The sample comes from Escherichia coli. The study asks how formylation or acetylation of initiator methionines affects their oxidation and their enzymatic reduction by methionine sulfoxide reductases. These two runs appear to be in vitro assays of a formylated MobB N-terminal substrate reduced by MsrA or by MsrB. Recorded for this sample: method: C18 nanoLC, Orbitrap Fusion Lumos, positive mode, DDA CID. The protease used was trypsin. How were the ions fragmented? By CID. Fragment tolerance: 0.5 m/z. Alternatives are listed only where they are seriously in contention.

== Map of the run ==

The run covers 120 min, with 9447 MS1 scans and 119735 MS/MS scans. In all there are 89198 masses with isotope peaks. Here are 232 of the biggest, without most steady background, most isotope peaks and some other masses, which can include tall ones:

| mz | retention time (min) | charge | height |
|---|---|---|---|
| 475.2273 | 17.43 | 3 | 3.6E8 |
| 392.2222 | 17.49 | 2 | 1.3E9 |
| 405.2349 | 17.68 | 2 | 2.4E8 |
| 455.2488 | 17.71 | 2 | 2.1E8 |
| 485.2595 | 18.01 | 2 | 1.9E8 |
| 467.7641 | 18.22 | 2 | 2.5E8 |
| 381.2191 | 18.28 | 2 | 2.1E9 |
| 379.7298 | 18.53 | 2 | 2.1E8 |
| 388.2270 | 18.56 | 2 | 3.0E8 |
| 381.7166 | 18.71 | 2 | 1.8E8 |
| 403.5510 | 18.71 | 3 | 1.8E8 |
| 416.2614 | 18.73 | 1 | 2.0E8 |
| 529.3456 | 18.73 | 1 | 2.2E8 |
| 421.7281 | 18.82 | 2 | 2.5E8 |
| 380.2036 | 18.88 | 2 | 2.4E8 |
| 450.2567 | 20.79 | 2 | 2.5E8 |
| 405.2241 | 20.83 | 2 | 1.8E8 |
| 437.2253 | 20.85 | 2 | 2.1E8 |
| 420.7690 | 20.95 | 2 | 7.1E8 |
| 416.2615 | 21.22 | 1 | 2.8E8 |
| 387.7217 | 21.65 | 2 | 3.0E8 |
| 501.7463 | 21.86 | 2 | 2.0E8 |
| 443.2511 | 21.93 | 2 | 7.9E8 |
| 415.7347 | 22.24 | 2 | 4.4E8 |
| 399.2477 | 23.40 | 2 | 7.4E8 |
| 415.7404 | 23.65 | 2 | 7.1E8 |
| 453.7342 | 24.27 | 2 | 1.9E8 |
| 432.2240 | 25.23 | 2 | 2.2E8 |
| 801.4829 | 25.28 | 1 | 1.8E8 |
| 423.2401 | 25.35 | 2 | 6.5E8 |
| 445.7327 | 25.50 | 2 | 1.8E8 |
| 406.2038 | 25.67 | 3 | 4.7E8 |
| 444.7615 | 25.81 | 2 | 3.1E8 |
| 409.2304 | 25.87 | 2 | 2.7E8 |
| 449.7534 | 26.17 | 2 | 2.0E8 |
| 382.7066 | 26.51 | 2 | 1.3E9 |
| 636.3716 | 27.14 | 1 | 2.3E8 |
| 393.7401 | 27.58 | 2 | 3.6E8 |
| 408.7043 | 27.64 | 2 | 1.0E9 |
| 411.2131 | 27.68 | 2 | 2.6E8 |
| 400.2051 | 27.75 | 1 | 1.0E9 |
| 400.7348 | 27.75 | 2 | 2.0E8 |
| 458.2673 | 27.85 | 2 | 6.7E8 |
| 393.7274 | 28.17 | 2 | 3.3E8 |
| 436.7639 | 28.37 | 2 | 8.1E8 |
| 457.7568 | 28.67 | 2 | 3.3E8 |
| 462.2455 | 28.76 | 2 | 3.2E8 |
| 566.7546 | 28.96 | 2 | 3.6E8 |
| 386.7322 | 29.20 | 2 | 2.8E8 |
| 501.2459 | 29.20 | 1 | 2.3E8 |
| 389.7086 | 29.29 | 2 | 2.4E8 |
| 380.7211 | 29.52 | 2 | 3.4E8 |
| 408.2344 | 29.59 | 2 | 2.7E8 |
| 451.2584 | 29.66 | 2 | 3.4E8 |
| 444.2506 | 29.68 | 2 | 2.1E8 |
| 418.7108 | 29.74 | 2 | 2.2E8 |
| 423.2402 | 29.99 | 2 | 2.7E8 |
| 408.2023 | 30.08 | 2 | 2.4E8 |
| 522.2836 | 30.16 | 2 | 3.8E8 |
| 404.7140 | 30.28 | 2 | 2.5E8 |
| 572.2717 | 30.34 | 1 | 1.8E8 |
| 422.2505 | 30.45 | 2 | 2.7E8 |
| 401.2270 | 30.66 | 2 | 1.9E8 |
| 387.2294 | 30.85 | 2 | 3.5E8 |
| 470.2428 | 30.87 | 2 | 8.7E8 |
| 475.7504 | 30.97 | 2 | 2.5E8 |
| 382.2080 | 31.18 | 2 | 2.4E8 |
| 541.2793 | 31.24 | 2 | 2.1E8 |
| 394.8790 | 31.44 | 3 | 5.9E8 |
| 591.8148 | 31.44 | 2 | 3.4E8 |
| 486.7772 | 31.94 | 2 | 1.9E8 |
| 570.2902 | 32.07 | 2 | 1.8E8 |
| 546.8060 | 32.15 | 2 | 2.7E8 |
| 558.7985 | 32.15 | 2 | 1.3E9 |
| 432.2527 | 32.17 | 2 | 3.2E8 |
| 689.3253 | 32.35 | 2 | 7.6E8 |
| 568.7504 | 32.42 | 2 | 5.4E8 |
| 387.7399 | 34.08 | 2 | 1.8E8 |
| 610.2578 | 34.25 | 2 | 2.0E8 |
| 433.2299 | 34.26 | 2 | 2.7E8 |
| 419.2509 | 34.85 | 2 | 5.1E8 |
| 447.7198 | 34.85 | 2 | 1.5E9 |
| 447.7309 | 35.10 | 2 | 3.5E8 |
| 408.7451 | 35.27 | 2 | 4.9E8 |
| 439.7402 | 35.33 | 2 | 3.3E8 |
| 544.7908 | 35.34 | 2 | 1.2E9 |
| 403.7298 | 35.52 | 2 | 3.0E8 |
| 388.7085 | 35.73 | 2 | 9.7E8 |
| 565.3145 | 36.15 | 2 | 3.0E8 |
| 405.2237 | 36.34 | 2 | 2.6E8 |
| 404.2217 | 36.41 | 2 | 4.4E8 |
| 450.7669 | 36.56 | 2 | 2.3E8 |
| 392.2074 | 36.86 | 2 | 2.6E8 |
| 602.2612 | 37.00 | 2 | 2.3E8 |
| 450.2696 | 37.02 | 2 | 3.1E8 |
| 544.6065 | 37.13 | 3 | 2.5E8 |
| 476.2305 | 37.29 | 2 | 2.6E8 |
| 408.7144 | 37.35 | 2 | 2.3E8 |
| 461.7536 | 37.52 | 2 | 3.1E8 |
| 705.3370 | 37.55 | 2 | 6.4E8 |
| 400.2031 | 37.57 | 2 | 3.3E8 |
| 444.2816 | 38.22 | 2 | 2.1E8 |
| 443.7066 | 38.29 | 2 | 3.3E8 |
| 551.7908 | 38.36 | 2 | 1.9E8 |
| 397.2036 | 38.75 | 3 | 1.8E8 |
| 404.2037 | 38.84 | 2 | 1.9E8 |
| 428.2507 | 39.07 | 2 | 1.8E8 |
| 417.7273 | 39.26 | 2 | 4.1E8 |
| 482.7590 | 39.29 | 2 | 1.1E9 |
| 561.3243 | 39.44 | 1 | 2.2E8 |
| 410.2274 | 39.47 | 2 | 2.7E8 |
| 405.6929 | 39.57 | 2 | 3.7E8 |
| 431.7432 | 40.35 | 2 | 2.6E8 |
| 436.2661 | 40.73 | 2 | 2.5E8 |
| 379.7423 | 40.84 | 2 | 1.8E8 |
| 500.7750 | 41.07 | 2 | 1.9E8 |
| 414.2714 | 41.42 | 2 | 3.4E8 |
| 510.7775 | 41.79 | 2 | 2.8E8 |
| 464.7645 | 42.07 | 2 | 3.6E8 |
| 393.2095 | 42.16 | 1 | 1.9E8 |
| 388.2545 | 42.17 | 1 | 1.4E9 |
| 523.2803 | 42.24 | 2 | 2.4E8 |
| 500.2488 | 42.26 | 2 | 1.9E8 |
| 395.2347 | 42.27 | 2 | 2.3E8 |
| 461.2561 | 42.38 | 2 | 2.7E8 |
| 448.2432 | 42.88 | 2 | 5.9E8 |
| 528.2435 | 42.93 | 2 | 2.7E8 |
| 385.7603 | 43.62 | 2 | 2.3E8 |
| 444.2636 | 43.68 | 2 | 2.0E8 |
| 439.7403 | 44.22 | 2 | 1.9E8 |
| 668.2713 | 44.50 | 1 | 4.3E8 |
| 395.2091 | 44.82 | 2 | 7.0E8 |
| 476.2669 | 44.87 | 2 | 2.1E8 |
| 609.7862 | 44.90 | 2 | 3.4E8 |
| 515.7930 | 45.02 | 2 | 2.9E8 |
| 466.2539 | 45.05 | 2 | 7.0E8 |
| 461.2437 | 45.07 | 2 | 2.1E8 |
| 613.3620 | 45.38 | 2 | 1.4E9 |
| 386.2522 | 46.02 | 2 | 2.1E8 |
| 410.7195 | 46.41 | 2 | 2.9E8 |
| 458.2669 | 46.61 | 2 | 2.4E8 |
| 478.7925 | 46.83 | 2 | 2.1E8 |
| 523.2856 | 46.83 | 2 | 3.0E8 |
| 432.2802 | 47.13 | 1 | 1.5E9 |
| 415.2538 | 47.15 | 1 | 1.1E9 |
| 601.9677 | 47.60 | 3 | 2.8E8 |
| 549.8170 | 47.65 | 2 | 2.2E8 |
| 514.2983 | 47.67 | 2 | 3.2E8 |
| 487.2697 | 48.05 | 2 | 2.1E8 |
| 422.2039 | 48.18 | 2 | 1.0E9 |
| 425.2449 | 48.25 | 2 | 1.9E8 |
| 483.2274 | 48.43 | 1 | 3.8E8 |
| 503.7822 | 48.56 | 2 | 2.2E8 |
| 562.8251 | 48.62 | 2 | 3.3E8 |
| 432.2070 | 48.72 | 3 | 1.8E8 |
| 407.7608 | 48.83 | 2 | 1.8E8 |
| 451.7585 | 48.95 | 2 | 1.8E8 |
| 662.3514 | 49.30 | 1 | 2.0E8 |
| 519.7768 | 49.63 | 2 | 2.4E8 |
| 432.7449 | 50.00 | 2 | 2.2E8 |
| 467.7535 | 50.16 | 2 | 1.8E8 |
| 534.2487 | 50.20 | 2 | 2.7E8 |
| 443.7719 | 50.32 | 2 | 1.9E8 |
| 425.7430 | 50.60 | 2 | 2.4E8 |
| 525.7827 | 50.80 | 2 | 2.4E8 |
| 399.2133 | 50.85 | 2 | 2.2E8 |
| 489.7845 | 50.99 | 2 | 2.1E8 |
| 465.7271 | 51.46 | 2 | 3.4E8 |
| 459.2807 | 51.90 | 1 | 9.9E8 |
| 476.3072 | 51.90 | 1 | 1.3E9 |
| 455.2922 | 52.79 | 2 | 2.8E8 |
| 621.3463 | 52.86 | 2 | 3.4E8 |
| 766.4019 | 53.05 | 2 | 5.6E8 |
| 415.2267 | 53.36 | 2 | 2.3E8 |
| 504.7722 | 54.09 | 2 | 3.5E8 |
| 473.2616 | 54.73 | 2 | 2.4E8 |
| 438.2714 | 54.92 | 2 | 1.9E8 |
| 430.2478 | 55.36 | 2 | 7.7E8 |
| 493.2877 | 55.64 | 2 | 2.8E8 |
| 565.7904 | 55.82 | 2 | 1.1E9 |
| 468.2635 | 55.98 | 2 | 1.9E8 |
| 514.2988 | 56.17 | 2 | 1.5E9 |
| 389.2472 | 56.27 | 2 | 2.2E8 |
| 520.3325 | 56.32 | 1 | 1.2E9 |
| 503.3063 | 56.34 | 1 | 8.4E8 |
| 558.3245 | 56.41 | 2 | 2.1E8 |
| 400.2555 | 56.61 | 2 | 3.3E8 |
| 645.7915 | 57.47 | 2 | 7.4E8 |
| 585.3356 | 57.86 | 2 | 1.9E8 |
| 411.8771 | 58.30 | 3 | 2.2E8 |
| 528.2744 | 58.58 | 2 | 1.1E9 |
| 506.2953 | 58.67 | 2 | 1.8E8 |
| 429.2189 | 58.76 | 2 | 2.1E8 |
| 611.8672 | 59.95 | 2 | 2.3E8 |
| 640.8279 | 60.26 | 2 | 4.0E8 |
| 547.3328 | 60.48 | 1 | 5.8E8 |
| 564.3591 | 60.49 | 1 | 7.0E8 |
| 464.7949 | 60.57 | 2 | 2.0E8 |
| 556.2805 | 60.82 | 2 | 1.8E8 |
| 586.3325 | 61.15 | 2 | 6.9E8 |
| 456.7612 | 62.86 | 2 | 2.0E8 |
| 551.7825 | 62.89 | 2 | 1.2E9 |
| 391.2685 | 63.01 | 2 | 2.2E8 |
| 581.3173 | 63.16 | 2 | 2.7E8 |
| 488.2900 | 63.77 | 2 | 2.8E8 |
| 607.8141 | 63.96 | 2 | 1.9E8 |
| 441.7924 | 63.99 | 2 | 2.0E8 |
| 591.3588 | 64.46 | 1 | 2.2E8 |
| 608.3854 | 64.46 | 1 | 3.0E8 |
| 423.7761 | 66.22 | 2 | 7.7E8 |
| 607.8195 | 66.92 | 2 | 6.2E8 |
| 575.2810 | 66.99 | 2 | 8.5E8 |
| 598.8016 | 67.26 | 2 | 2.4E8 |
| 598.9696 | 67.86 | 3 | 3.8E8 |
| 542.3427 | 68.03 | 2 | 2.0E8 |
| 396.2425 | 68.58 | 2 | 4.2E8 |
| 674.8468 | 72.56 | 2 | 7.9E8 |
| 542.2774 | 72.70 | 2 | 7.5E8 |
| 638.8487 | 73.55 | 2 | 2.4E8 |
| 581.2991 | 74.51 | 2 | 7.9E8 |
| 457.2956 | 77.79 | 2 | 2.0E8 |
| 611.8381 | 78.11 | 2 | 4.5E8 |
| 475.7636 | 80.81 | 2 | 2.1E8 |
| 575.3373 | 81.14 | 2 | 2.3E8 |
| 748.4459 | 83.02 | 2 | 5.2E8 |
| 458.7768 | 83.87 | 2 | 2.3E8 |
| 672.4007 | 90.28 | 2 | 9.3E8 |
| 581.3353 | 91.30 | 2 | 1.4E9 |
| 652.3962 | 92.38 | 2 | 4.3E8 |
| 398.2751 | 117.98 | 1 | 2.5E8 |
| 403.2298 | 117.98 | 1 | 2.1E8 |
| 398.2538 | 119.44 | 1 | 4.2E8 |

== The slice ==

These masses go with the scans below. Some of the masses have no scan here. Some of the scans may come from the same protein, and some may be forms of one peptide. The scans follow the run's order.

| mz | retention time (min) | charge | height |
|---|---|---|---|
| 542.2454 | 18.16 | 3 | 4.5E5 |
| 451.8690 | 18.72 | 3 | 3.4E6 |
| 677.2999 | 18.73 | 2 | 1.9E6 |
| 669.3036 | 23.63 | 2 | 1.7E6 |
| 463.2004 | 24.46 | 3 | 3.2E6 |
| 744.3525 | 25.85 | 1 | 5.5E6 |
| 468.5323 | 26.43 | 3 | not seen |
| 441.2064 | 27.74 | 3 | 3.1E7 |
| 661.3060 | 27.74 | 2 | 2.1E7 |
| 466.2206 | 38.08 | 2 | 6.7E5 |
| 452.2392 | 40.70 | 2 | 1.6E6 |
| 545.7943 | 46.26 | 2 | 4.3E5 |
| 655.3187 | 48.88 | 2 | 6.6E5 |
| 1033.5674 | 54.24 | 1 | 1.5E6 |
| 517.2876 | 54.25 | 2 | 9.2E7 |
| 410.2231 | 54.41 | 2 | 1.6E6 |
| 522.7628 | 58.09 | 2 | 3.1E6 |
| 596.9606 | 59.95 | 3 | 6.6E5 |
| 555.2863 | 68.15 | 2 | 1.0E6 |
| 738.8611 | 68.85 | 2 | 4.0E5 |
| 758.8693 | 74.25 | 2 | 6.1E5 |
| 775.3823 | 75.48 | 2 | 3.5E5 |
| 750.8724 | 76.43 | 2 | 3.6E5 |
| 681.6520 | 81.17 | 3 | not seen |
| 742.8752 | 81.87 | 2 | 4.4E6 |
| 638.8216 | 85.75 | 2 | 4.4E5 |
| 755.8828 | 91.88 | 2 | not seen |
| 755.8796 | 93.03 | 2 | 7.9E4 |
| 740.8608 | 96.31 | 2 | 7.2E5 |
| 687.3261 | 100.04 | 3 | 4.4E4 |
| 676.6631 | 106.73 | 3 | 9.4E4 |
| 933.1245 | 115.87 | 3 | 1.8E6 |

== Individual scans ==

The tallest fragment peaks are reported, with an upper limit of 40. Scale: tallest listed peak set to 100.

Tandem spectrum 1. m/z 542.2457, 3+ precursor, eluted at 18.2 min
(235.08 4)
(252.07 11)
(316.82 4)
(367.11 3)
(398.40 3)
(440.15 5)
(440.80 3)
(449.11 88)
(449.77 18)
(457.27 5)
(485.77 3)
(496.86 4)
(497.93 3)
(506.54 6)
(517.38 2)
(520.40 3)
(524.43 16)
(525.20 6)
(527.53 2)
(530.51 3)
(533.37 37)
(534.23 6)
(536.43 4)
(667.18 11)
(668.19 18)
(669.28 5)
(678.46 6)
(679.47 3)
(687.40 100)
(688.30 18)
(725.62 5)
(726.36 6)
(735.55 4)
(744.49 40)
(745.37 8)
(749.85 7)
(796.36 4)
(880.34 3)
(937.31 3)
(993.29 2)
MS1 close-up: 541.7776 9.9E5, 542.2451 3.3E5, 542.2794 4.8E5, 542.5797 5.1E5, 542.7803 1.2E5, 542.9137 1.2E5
Proposed sequence: HNPQNPSW[Dioxidation]ADRDR, good, 85%
Matched peaks:
235.08,b2-NH3
252.07,b2
316.82,y5^2
668.19,b11^2
687.40,y11^2
744.49,y12^2
937.31,y7
993.29,b8

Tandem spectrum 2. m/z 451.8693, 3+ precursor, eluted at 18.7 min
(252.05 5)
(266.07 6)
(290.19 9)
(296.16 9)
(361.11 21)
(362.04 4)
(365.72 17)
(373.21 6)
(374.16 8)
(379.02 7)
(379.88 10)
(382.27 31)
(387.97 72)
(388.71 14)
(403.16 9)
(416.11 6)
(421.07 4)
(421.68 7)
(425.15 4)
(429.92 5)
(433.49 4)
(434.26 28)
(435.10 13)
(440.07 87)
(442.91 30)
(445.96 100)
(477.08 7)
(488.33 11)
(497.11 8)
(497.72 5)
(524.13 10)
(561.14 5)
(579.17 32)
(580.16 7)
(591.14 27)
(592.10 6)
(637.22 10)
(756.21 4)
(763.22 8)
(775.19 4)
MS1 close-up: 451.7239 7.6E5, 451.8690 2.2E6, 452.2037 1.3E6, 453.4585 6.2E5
Proposed sequence: HNPQNPSW[Dioxidation]ADR, good, 90%
Matched peaks:
252.05,b2
290.19,y2 or y4^2
296.16,b5^2
361.11,y3
362.04,y3+i
382.27,y6^2
387.97,b7^2
445.96,precursor-H2O^3
477.08,b4
488.33,b8-H2O^2
497.11,b8^2
524.13,b9-NH3^2 or b9-H2O^2
561.14,y4-H2O
579.17,y4
580.16,y4+i
591.14,b5
592.10,b5+i
763.22,y6
775.19,b7

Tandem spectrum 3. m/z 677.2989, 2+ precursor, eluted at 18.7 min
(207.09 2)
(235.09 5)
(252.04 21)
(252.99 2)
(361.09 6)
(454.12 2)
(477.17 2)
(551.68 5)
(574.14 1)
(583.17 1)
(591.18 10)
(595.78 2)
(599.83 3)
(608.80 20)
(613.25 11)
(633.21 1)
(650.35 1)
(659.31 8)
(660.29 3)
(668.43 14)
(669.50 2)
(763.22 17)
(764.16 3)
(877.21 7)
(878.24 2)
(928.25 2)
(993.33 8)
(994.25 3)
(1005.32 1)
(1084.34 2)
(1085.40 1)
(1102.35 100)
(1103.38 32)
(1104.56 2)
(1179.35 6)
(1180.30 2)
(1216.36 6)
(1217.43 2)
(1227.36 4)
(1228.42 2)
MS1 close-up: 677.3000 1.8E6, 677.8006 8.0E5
The same neutral mass as scan 2, at another charge and at about the same time. Recurring here: scan 2's b2, b4, b5, y3 and y6.
Proposed sequence: HNPQNPSW[Dioxidation]ADR, good, 85%
Matched peaks:
235.09,b2-NH3
252.04,b2
361.09,y3
477.17,b4
551.68,y9^2
574.14,b5-NH3
591.18,b5
599.83,y10-H2O^2
608.80,y10^2
668.43,precursor-H2O^2
763.22,y6
764.16,y6+i
877.21,y7
878.24,y7+i
993.33,b8
994.25,b8+i
1084.34,y9-H2O
1102.35,y9
1103.38,y9+i
1179.35,b10
1180.30,b10+i
1216.36,y10
1217.43,y10+i

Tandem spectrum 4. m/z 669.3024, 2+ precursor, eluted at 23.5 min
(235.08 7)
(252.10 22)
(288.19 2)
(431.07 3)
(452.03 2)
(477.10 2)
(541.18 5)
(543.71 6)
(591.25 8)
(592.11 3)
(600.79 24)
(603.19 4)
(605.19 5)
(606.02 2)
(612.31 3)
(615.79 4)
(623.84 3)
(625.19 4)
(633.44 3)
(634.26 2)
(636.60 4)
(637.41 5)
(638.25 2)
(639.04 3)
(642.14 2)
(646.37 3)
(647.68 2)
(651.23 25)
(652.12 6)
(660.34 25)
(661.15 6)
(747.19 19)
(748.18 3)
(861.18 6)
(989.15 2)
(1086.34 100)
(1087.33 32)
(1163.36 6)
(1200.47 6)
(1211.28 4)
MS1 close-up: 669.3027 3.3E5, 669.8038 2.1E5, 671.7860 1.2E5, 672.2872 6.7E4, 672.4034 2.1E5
Proposed sequence: HNPQNPSW[Oxidation]ADR, speculative, 35%; else HNPQNP[Oxidation]SWADR, speculative, 35%
The doubt is over which residue is modified.
Matched peaks (best match):
235.08,b2-NH3
252.10,b2
431.07,y7^2
477.10,b4
543.71,y9^2
591.25,b5
592.11,b5+i
600.79,y10^2
660.34,precursor-H2O^2
747.19,y6
748.18,y6+i
861.18,y7
1086.34,y9
1087.33,y9+i
1163.36,b10
1200.47,y10

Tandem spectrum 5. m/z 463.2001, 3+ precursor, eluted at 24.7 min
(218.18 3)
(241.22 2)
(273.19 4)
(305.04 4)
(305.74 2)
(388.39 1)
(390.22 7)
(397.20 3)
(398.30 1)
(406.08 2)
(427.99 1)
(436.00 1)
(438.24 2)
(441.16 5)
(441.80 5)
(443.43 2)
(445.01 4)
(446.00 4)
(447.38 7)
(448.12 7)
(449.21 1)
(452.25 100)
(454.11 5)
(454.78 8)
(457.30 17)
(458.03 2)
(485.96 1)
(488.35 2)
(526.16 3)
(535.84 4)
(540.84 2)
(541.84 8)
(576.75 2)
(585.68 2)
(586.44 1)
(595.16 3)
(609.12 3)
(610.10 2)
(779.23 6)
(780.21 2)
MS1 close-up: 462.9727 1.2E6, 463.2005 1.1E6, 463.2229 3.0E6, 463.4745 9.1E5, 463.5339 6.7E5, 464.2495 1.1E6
Proposed sequence: MKGEM[Dioxidation]PSDFDAK, fair, 80%; else M[Dioxidation]KGEMPSDFDAK, speculative, 10%
The doubt is over which residue is modified.
Matched peaks (best match):
218.18,y2
305.04,b5^2
390.22,y7^2
397.20,b7^2
454.78,b8^2
457.30,precursor-H2O^3
595.16,y5
609.12,b5
779.23,y7
780.21,y7+i

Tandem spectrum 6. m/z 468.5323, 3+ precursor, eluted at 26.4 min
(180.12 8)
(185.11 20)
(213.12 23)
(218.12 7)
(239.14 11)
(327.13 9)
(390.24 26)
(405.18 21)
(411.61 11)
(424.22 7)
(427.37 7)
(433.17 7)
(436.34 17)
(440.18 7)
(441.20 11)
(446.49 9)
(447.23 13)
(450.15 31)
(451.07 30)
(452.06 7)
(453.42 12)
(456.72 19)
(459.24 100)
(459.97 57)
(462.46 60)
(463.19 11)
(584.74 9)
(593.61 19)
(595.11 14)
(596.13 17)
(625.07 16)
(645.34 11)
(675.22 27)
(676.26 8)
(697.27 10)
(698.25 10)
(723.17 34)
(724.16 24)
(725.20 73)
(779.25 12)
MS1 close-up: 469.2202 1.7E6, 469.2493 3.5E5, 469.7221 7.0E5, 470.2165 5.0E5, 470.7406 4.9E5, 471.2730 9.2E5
Proposed sequence: M[Dioxidation]KGEM[Oxidation]PSDFDAK, tentative, 40%
Matched peaks:
218.12,y2
390.24,y7^2
405.18,b7^2
584.74,b10-H2O^2
593.61,b10^2
595.11,y5
625.07,b5
779.25,y7

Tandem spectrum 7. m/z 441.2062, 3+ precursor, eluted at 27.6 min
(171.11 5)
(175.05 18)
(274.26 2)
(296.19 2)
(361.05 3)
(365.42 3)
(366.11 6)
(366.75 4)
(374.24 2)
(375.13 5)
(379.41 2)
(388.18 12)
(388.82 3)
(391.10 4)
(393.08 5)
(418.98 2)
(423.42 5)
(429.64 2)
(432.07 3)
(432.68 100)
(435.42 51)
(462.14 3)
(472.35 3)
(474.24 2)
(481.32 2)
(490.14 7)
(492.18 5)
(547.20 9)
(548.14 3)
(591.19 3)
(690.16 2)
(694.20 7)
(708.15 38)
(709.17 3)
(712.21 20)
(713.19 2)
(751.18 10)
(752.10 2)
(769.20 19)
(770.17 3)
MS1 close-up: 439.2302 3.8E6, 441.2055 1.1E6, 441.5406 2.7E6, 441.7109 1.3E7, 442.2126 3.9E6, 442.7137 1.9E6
Relative to scan 2, this peptide measures about 31.99 Da lighter. The peaks in common include that scan's b5, b5^2, b7^2 and y3. Shifted by that mass, divided by the ion's charge: scan 2's y4 to 547.20, y6^2 to 366.11.
Proposed sequence: HNPQNPSWADR, firm, 99%
Matched peaks:
175.05,y1
296.19,b5^2
361.05,y3
366.11,y6^2
388.18,b7^2
423.42,y7^2
435.42,precursor-H2O^3
547.20,y4
548.14,y4+i
591.19,b5

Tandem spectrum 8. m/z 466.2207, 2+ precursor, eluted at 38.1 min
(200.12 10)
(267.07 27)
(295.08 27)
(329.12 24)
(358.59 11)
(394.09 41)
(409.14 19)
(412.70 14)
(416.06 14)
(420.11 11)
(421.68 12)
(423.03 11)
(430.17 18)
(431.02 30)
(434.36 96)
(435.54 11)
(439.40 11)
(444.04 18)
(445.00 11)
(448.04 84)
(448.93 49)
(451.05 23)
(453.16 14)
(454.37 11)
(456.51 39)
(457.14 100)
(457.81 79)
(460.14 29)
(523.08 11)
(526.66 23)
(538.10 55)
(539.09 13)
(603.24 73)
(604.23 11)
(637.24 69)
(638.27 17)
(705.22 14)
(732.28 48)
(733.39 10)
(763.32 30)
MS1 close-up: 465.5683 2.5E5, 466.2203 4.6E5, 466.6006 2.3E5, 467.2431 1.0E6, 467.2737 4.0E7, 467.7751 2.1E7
Proposed sequence: M[Oxidation]FVEYAR, good, 90%
Matched peaks:
267.07,a2
295.08,b2
394.09,b3
409.14,y3
457.14,precursor-H2O^2
523.08,b4
538.10,y4
539.09,y4+i
637.24,y5
638.27,y5+i

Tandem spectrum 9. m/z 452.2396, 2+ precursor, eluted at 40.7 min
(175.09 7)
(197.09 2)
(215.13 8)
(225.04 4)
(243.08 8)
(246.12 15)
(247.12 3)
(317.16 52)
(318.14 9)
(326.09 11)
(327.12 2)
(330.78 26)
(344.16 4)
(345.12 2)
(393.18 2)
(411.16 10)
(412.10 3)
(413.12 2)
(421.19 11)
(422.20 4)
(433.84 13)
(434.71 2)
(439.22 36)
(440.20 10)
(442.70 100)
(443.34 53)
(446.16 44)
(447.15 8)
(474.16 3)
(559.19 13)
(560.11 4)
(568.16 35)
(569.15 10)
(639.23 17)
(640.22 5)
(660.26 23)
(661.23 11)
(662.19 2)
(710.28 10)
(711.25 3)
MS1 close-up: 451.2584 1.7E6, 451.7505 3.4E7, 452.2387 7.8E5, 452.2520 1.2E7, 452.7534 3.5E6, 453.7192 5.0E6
Proposed sequence: MAQDIVAR, fair, 75%
Matched peaks:
246.12,y2
443.34,precursor-H2O^2
446.16,b4
447.15,b4+i
559.19,b5
560.11,b5+i

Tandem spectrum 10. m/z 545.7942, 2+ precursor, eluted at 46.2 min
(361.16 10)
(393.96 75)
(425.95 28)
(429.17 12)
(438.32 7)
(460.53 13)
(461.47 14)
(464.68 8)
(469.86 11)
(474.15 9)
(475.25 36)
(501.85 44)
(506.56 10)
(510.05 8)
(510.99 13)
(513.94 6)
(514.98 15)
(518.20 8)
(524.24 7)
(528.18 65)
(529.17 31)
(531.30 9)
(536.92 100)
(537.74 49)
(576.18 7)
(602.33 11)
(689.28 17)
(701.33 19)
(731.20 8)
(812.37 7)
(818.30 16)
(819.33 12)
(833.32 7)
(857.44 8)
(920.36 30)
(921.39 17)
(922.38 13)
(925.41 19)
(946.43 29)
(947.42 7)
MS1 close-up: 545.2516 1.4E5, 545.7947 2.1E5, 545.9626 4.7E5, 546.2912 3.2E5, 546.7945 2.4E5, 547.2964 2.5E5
Proposed sequence: AVTDKPSLLM[Oxidation], firm, 98%
Matched peaks:
510.05,y9^2
536.92,precursor-H2O^2
576.18,y5
812.37,b8
920.36,y8
921.39,y8+i
925.41,b9

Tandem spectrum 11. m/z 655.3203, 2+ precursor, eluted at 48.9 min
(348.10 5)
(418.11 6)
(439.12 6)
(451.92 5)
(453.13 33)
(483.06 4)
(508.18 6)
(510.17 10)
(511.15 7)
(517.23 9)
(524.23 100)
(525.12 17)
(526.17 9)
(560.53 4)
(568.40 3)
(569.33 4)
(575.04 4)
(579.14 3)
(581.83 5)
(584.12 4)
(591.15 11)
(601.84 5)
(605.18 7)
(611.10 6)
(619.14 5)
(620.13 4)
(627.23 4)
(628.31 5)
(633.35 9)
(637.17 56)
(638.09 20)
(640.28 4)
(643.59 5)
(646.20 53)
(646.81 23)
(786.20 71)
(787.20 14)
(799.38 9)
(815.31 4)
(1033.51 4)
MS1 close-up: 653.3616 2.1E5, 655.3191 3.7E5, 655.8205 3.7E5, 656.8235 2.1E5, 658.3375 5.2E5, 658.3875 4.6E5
Proposed sequence: FEAYGW[Dioxidation]HVIR, good, 90%
Matched peaks:
348.10,b3
453.13,b7-H2O^2
511.15,b4
517.23,y8^2
524.23,y4
525.12,y4+i
581.83,y9^2
646.20,precursor-H2O^2
786.20,b6
787.20,b6+i
799.38,y6
1033.51,y8

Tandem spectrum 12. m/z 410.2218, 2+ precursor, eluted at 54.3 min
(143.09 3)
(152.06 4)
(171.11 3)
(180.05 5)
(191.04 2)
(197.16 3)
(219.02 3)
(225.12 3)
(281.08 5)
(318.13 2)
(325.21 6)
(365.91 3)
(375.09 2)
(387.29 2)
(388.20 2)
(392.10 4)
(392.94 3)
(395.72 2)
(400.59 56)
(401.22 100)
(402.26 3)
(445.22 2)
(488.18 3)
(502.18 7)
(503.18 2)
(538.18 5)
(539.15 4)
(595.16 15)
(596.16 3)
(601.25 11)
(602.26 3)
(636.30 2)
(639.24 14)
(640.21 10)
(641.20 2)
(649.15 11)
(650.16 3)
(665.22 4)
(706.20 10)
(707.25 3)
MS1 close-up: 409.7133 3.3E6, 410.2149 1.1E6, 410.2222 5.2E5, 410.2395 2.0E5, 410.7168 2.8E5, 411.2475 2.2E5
Proposed sequence: IGFGSPNK, good, 95%
Matched peaks:
143.09,a2
171.11,b2
318.13,b3
325.21,y6^2
375.09,b4
401.22,precursor-H2O^2
502.18,y5
503.18,y5+i
649.15,y6
650.16,y6+i
706.20,y7
707.25,y7+i

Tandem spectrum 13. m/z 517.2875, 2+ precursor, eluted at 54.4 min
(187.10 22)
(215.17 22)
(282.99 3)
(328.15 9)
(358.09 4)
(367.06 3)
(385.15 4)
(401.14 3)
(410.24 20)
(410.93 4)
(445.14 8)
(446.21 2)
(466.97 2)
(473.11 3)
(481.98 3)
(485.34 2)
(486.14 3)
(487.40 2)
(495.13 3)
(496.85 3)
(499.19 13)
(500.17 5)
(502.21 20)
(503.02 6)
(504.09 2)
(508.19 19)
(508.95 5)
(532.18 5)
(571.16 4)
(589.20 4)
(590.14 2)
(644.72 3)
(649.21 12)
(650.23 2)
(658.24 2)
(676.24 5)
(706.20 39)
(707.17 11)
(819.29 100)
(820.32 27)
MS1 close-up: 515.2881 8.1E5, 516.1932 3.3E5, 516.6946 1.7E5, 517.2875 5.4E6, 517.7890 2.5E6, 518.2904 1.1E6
Against scan 12, the neutral mass is about 214.13 Da heavier. Shared peaks include that scan's y5, y6 and y7. Shifted by that mass: that scan's b2 to 385.15 (b4 here), b3 to 532.18 (b5 here), b4 to 589.20 (b6 here).
Proposed sequence: TIIGFGSPNK, firm, 99%
Matched peaks:
187.10,a2
215.17,b2
328.15,b3
358.09,y3
367.06,b4-H2O
385.15,b4
410.24,y8^2
445.14,y4
446.21,y4+i
502.21,y5
503.02,y5+i
508.19,precursor-H2O^2
532.18,b5
571.16,b6-H2O
589.20,b6
590.14,b6+i
649.21,y6
650.23,y6+i
658.24,b7-H2O
676.24,b7
706.20,y7
707.17,y7+i
819.29,y8
820.32,y8+i

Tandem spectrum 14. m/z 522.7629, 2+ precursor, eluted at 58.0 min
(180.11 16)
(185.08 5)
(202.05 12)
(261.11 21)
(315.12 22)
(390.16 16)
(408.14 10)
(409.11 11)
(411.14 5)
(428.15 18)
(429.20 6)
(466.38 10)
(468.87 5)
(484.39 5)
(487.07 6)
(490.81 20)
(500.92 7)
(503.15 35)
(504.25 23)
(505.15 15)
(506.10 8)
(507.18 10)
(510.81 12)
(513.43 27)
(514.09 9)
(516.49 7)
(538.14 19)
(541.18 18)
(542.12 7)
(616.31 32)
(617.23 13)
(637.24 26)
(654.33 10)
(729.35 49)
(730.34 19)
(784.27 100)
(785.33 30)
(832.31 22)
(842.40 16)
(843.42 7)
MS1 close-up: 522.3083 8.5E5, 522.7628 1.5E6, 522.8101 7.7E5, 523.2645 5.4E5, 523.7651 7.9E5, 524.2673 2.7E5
Compared with scan 8, this peptide measures about 113.08 Da heavier. Shared peaks include that scan's y3, y4 and y5. Shifted by that mass: scan 8's b2 to 408.14 (b3 here), b3 to 507.18 (b4 here).
Proposed sequence: LM[Oxidation]FVEYAR, firm, 99%
Matched peaks:
261.11,b2
390.16,b3-H2O
408.14,b3
409.11,y3
466.38,y7^2
507.18,b4
538.14,y4
637.24,y5
784.27,y6
785.33,y6+i

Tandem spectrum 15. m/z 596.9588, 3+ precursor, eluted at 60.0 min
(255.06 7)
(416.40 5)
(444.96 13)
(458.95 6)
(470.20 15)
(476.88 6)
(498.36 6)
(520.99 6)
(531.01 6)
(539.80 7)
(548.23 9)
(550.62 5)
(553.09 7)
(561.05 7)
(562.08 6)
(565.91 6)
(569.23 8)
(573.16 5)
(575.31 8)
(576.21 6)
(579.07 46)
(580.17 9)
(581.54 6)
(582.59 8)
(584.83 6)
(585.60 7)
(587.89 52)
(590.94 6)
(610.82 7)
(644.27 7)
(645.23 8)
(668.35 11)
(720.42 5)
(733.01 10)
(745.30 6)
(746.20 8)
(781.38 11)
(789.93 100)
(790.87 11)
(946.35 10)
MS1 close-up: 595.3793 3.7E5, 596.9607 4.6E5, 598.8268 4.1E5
Proposed sequence: [Delta:H(2)C(2)]-AINEDAAGNYIHYGVR, speculative, 30%
Matched peaks:
539.80,y9^2
569.23,b5
575.31,y10^2
610.82,y11^2
668.35,y12^2
733.01,y13^2
789.93,y14^2

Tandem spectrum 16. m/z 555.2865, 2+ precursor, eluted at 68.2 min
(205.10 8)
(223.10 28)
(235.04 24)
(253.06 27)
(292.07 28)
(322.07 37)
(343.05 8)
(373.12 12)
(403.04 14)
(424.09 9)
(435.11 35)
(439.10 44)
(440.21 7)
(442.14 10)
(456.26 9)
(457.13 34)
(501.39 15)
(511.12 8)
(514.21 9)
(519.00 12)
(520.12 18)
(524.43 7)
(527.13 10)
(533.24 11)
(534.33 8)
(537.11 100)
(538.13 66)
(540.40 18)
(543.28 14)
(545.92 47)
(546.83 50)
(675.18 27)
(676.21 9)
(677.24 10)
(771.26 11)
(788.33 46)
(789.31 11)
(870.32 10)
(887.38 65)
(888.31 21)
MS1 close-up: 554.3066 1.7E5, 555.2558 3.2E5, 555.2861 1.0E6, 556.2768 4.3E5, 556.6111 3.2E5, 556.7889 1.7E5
Proposed sequence: YVGLNGAIVGM[Oxidation], firm, 99%
Matched peaks:
223.10,y2
235.04,a2
292.07,a3
322.07,y3
435.11,y4
545.92,precursor-H2O^2
675.18,b7
676.21,b7+i
677.24,y7
771.26,b8-NH3
788.33,b8
789.31,b8+i
870.32,b9-NH3
887.38,b9
888.31,b9+i

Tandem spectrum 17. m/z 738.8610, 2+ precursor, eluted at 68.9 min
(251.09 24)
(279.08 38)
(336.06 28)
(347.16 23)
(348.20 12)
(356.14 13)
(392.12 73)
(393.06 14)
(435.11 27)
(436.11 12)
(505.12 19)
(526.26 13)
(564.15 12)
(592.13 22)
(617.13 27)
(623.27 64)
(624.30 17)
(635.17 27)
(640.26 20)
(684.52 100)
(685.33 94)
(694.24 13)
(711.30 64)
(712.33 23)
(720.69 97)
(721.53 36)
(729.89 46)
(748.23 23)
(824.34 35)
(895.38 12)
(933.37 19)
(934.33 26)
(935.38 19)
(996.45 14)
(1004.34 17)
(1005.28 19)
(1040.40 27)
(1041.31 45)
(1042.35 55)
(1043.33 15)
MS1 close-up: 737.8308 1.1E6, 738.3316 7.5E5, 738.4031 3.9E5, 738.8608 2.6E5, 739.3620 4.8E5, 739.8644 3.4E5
Proposed sequence: EFGM[Oxidation]TAIANGISLH, firm, 99%
Matched peaks:
251.09,y2-H2O
356.14,y3
526.26,y5
564.15,b5-H2O
635.17,b6-H2O
640.26,y6
694.24,y7-NH3
711.30,y7
712.33,y7+i
729.89,precursor-H2O^2
748.23,b7-H2O
824.34,y8
895.38,y9
933.37,b9-H2O
934.33,b9-NH3
935.38,b9-NH3+i
996.45,y10

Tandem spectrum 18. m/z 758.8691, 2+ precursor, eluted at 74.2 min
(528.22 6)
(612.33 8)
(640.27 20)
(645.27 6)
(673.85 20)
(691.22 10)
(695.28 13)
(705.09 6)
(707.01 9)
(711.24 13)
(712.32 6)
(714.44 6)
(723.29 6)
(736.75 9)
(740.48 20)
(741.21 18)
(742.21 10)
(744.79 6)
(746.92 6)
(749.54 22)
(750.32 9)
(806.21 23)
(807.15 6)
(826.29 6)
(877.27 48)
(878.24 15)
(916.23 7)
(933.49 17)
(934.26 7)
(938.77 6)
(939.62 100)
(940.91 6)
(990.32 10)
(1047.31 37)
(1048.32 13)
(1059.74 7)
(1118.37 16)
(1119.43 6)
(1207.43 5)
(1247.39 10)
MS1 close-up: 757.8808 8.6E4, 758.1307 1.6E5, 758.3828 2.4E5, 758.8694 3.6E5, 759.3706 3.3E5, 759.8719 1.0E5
Proposed sequence: VAVEAGIADYW[Dioxidation]YK, good, 90%
Matched peaks:
528.22,y3
640.27,b7
673.85,y11^2
691.22,y4
711.24,b8
712.32,b8+i
806.21,y5
807.15,y5+i
826.29,b9
877.27,y6
878.24,y6+i
990.32,y7
1047.31,y8
1048.32,y8+i
1118.37,y9
1119.43,y9+i
1207.43,b11
1247.39,y10

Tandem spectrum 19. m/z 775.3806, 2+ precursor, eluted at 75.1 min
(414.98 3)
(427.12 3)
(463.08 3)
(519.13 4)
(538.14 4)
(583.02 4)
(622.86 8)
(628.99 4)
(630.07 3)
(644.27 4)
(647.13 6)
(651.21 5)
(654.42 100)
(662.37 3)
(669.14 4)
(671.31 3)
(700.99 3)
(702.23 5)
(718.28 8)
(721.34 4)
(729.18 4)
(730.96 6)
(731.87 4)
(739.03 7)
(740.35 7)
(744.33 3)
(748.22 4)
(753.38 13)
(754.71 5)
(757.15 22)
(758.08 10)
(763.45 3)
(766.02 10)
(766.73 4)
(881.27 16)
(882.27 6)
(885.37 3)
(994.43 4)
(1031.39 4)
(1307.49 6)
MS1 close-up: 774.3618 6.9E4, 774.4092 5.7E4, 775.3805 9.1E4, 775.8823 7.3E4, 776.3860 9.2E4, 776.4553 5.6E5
Proposed sequence: EIPSEIYAQWDAK, firm, 99%
Matched peaks:
427.12,b4
519.13,y4
538.14,b5-H2O
647.13,y5
651.21,b6-H2O
654.42,y11^2
669.14,b6
718.28,y6
766.02,precursor-H2O^2
881.27,y7
882.27,y7+i
885.37,b8-H2O
994.43,y8
1031.39,b9
1307.49,y11

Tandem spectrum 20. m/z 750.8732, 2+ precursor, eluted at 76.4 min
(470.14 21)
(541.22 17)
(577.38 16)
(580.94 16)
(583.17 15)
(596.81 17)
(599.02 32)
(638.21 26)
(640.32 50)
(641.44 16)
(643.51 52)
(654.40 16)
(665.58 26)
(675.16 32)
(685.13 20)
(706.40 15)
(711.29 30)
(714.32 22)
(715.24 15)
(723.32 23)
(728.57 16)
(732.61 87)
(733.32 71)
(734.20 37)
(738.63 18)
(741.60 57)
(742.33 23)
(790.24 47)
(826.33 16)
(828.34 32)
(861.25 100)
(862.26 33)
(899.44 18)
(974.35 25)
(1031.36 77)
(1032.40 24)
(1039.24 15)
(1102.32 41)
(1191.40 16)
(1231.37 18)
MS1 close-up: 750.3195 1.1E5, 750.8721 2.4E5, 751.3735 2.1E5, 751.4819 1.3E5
Compared with scan 18, the neutral mass is about 15.99 Da lighter. Shared peaks include that scan's b7, b8 and b9. Shifted by that mass: scan 18's b11 to 1191.40, y4 to 675.16, y5 to 790.24, y6 to 861.25, y7 to 974.35.
Proposed sequence: VAVEAGIADYW[Oxidation]YK, fair, 75%
Matched peaks:
470.14,b5
640.32,b7
641.44,b7+i
675.16,y4
711.29,b8
741.60,precursor-H2O^2
790.24,y5
826.33,b9
861.25,y6
862.26,y6+i
974.35,y7
1031.36,y8
1032.40,y8+i
1102.32,y9
1191.40,b11
1231.37,y10

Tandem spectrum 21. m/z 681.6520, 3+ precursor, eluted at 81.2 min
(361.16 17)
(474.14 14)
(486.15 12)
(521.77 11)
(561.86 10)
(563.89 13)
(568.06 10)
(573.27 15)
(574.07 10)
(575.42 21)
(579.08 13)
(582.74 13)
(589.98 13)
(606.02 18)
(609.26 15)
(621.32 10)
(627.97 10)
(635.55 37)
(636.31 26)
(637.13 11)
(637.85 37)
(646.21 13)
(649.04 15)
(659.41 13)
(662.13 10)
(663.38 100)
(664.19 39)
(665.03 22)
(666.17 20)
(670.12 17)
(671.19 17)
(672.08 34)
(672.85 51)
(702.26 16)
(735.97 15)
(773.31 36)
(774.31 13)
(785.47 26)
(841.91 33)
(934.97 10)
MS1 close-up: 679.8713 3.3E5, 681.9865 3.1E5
Proposed sequence: SGHPGAPM[Oxidation]GM[Dioxidation]ADIAEVLWR, tentative, 45%; else SGHP[Oxidation]GAPMGM[Dioxidation]ADIAEVLWR, speculative, 35%
The doubt is over which residue is modified.
Matched peaks (best match):
361.16,y2
474.14,y3
486.15,b10^2
521.77,b11^2
573.27,y4
579.08,b12^2
635.55,b13^2
637.85,y11-H2O^2
662.13,b14-H2O^2
671.19,b14^2
702.26,y5
735.97,b15^2
773.31,y6
774.31,y6+i
785.47,b16^2
841.91,b17^2
934.97,b18^2

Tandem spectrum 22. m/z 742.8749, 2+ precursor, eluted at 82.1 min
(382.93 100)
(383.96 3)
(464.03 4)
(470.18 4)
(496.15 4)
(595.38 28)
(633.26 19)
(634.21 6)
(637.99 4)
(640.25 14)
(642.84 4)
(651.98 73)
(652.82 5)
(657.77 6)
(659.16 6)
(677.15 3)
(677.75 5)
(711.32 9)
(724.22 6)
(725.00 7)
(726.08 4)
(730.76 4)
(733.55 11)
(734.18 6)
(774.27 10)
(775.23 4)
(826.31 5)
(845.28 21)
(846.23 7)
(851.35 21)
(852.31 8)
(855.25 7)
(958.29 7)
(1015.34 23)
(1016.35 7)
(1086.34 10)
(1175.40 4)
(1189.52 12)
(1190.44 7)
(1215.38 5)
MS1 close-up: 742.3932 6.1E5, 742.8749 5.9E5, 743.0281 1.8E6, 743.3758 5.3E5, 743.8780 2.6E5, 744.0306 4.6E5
Compared with scan 18, this peptide measures about 31.99 Da lighter. Recurring here: that scan's b7, b8 and b9. Moved by the same mass: that scan's b11 to 1175.40, y3 to 496.15, y4 to 659.16, y5 to 774.27, y6 to 845.28.
Proposed sequence: VAVEAGIADYWYK, firm, 99%
Matched peaks:
470.18,b5
496.15,y3
640.25,b7
657.77,y11^2
659.16,y4
711.32,b8
733.55,precursor-H2O^2
774.27,y5
775.23,y5+i
826.31,b9
845.28,y6
846.23,y6+i
958.29,y7
1015.34,y8
1016.35,y8+i
1086.34,y9
1175.40,b11
1215.38,y10

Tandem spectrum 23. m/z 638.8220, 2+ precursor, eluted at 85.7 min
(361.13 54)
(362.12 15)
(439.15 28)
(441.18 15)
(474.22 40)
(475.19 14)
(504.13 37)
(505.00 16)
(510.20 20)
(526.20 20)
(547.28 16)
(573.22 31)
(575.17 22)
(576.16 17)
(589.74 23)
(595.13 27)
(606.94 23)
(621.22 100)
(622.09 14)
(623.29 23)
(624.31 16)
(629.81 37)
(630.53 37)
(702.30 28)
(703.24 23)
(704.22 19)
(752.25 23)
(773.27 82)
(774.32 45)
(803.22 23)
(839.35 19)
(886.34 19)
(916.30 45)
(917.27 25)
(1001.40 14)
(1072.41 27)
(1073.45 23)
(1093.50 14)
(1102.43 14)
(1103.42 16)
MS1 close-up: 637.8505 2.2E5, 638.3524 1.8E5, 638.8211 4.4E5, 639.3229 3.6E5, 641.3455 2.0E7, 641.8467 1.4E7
Proposed sequence: GM[Oxidation]ADIAEVLWR, firm, 99%
Matched peaks:
361.13,y2
362.12,y2+i
474.22,y3
475.19,y3+i
504.13,b5
505.00,b5+i
573.22,y4
575.17,b6
629.81,precursor-H2O^2
630.53,precursor-NH3^2
702.30,y5
773.27,y6
774.32,y6+i
803.22,b8
886.34,y7
916.30,b9
917.27,b9+i
1001.40,y8
1072.41,y9
1073.45,y9+i
1102.43,b10

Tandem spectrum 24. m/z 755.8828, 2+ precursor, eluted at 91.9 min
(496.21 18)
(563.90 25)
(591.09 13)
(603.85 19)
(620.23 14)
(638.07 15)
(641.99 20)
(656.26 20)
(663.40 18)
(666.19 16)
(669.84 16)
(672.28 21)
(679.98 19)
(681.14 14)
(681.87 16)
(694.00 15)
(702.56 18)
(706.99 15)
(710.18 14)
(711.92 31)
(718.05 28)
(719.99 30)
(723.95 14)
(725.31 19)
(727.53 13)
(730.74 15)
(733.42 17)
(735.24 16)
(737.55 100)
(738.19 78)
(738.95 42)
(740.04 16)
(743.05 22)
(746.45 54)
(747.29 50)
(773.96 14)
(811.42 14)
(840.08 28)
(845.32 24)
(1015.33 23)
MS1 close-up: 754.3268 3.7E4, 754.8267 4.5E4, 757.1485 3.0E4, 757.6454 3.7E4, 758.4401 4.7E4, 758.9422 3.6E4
Proposed sequence: unassigned

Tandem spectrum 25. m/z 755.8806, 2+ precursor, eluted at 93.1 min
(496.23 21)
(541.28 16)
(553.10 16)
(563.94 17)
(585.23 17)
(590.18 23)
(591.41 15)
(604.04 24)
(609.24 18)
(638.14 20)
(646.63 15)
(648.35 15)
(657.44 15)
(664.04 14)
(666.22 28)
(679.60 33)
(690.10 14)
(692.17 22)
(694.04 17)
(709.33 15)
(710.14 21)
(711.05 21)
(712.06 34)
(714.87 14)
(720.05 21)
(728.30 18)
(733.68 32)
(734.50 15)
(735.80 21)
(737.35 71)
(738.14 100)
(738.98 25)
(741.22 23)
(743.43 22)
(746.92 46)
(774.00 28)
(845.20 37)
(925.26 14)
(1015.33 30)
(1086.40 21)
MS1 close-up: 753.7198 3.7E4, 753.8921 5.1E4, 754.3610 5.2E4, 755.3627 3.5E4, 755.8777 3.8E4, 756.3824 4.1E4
Compared with scan 22, the neutral mass is about 26.01 Da heavier. The peaks in common include that scan's y6 and y9. Moved by the same mass: scan 22's b7 to 666.22, b8 to 737.35.
Proposed sequence: [Delta:H(2)C(2)]-VAVEAGIADYWYK, good, 85%
Matched peaks:
496.23,b5 or y3
553.10,b6
666.22,b7
709.33,a8
737.35,b8
746.92,precursor-H2O^2
845.20,y6
1015.33,y8 or b10
1086.40,y9

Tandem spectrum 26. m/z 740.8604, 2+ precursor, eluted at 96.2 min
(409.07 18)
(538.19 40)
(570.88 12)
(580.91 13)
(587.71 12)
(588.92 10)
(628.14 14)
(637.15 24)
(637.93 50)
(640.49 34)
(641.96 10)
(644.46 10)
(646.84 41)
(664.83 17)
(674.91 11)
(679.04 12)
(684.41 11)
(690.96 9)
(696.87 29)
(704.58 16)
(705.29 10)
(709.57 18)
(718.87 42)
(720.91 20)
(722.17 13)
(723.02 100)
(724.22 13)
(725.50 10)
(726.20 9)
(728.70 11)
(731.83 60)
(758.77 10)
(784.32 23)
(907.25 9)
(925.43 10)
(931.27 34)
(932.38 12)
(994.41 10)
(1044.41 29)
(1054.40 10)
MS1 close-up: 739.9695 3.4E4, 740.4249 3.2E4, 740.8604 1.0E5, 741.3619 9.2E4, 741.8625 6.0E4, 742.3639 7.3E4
Relative to scan 14, this peptide measures about 436.20 Da heavier. The peaks in common include that scan's y3, y4, y5 and y6.
Proposed sequence: TSTFLM[Oxidation]FVEYAR, firm, 99%
Matched peaks:
409.07,y3
538.19,y4
637.15,y5
646.84,y10^2
679.04,b6-H2O
731.83,precursor-H2O^2
784.32,y6
925.43,b8-H2O
931.27,y7
932.38,y7+i
1044.41,y8
1054.40,b9-H2O

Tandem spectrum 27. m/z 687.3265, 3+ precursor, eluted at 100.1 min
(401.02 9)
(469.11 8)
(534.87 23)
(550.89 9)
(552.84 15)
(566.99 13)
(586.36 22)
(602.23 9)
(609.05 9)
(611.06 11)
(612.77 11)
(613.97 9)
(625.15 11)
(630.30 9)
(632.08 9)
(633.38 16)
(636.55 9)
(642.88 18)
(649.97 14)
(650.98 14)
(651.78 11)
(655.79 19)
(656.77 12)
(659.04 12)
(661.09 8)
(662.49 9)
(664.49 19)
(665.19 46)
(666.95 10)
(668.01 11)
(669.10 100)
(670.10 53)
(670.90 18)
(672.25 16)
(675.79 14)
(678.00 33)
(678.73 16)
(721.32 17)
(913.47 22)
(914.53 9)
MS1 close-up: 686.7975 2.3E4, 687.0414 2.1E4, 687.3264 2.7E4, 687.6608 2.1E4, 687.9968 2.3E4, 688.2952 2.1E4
Proposed sequence: YAPFEIPSEIYAQW[Dioxidation]DAK, speculative, 35%
Matched peaks:
655.79,b11^2
721.32,b6
913.47,y7 or y15^2

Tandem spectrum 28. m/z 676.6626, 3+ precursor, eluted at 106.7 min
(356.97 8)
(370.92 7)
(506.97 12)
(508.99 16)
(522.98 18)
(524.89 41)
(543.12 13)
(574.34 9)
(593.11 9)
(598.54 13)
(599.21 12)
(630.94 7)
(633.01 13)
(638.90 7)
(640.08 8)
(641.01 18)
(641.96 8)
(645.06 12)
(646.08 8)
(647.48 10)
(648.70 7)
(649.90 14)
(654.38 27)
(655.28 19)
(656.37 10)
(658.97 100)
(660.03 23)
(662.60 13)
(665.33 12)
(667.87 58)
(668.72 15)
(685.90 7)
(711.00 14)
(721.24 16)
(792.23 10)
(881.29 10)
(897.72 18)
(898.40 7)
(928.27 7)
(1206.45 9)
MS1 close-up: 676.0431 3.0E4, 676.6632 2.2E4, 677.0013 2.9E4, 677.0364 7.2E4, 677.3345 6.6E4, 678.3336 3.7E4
Proposed sequence: YAPFEIPSEIYAQWDAK, good, 90%
Matched peaks:
574.34,b10^2
654.38,y11^2
711.00,y12^2
721.24,b6
881.29,y7
897.72,y15^2

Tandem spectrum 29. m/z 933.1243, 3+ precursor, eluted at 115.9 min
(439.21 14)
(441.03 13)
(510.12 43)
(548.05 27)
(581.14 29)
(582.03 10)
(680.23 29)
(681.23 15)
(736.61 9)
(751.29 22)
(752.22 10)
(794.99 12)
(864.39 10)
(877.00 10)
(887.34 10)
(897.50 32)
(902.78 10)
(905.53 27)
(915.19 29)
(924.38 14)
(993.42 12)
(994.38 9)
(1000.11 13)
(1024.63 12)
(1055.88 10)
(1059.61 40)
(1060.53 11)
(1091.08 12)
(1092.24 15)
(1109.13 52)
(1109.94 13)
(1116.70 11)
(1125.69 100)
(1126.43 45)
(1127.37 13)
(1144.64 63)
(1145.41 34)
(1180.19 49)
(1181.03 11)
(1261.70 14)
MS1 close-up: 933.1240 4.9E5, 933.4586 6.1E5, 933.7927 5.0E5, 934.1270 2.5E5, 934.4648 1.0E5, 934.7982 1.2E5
Proposed sequence: no reliable match

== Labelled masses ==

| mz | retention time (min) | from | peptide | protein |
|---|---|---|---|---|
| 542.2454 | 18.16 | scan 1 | HNPQNPSW[Dioxidation]ADRDR | tktA |
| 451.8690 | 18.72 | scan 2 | HNPQNPSW[Dioxidation]ADR | tktA |
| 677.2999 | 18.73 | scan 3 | HNPQNPSW[Dioxidation]ADR | tktA |
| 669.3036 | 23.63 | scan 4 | HNPQNPSW[Oxidation]ADR (only a guess) | tktA, if the peptide is right |
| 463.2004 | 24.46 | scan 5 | MKGEM[Dioxidation]PSDFDAK (site uncertain) | tktA |
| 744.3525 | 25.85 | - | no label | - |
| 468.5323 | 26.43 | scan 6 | M[Dioxidation]KGEM[Oxidation]PSDFDAK (only a guess) | tktA, if the peptide is right |
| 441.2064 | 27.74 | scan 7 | HNPQNPSWADR | tktA |
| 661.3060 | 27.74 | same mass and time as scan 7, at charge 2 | HNPQNPSWADR | tktA |
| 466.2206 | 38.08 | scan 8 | M[Oxidation]FVEYAR | tktA (or a close relative) |
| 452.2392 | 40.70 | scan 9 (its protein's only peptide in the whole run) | MAQDIVAR (uncertain) | cdaR, if the peptide is right (rests on one peptide) |
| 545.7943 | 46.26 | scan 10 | AVTDKPSLLM[Oxidation] | tktA |
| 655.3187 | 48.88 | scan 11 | FEAYGW[Dioxidation]HVIR | tktA |
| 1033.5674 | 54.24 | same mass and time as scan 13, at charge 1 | TIIGFGSPNK | tktA |
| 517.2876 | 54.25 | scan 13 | TIIGFGSPNK | tktA |
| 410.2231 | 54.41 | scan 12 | IGFGSPNK | tktA (or a close relative) |
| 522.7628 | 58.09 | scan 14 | LM[Oxidation]FVEYAR | tktA (or a close relative) |
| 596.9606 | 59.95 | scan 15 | [Delta:H(2)C(2)]-AINEDAAGNYIHYGVR (only a guess) | tktA, if the peptide is right |
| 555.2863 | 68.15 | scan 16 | YVGLNGAIVGM[Oxidation] | tktA |
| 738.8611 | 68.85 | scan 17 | EFGM[Oxidation]TAIANGISLH | tktA |
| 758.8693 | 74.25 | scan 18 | VAVEAGIADYW[Dioxidation]YK | tktA (or a close relative) |
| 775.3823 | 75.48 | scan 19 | EIPSEIYAQWDAK | tktA |
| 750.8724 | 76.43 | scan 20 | VAVEAGIADYW[Oxidation]YK (uncertain) | tktA (or a close relative), if the peptide is right |
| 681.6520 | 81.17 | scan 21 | SGHPGAPM[Oxidation]GM[Dioxidation]ADIAEVLWR (only a guess) | tktA, if the peptide is right |
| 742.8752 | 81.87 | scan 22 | VAVEAGIADYWYK | tktA (or a close relative) |
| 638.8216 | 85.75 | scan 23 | GM[Oxidation]ADIAEVLWR | tktA |
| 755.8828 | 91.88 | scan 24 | no label | - |
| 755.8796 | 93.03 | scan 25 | [Delta:H(2)C(2)]-VAVEAGIADYWYK | tktA (or a close relative) |
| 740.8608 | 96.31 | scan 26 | TSTFLM[Oxidation]FVEYAR | tktA |
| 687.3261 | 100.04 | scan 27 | YAPFEIPSEIYAQW[Dioxidation]DAK (only a guess) | tktA, if the peptide is right |
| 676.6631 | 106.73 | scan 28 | YAPFEIPSEIYAQWDAK | tktA |
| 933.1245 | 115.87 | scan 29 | no label | - |

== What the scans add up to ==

- Scans 1, 2, 3, 5, 7, 8, 10, 11, 12, 13, 14, 16, 17, 18, 19, 22, 23, 25, 26 and 28: 16 peptides of Transketolase 1 (tktA, P27302). These scans cover residues 32-42, 47-59, 205-214, 233-242, 245-254, 281-297, 329-340, 411-424, 431-442 and 609-632 of its 663 residues. 4 of the peptides could also come from a close relative. Scans 4, 6, 15, 20, 21 and 27 may belong here too.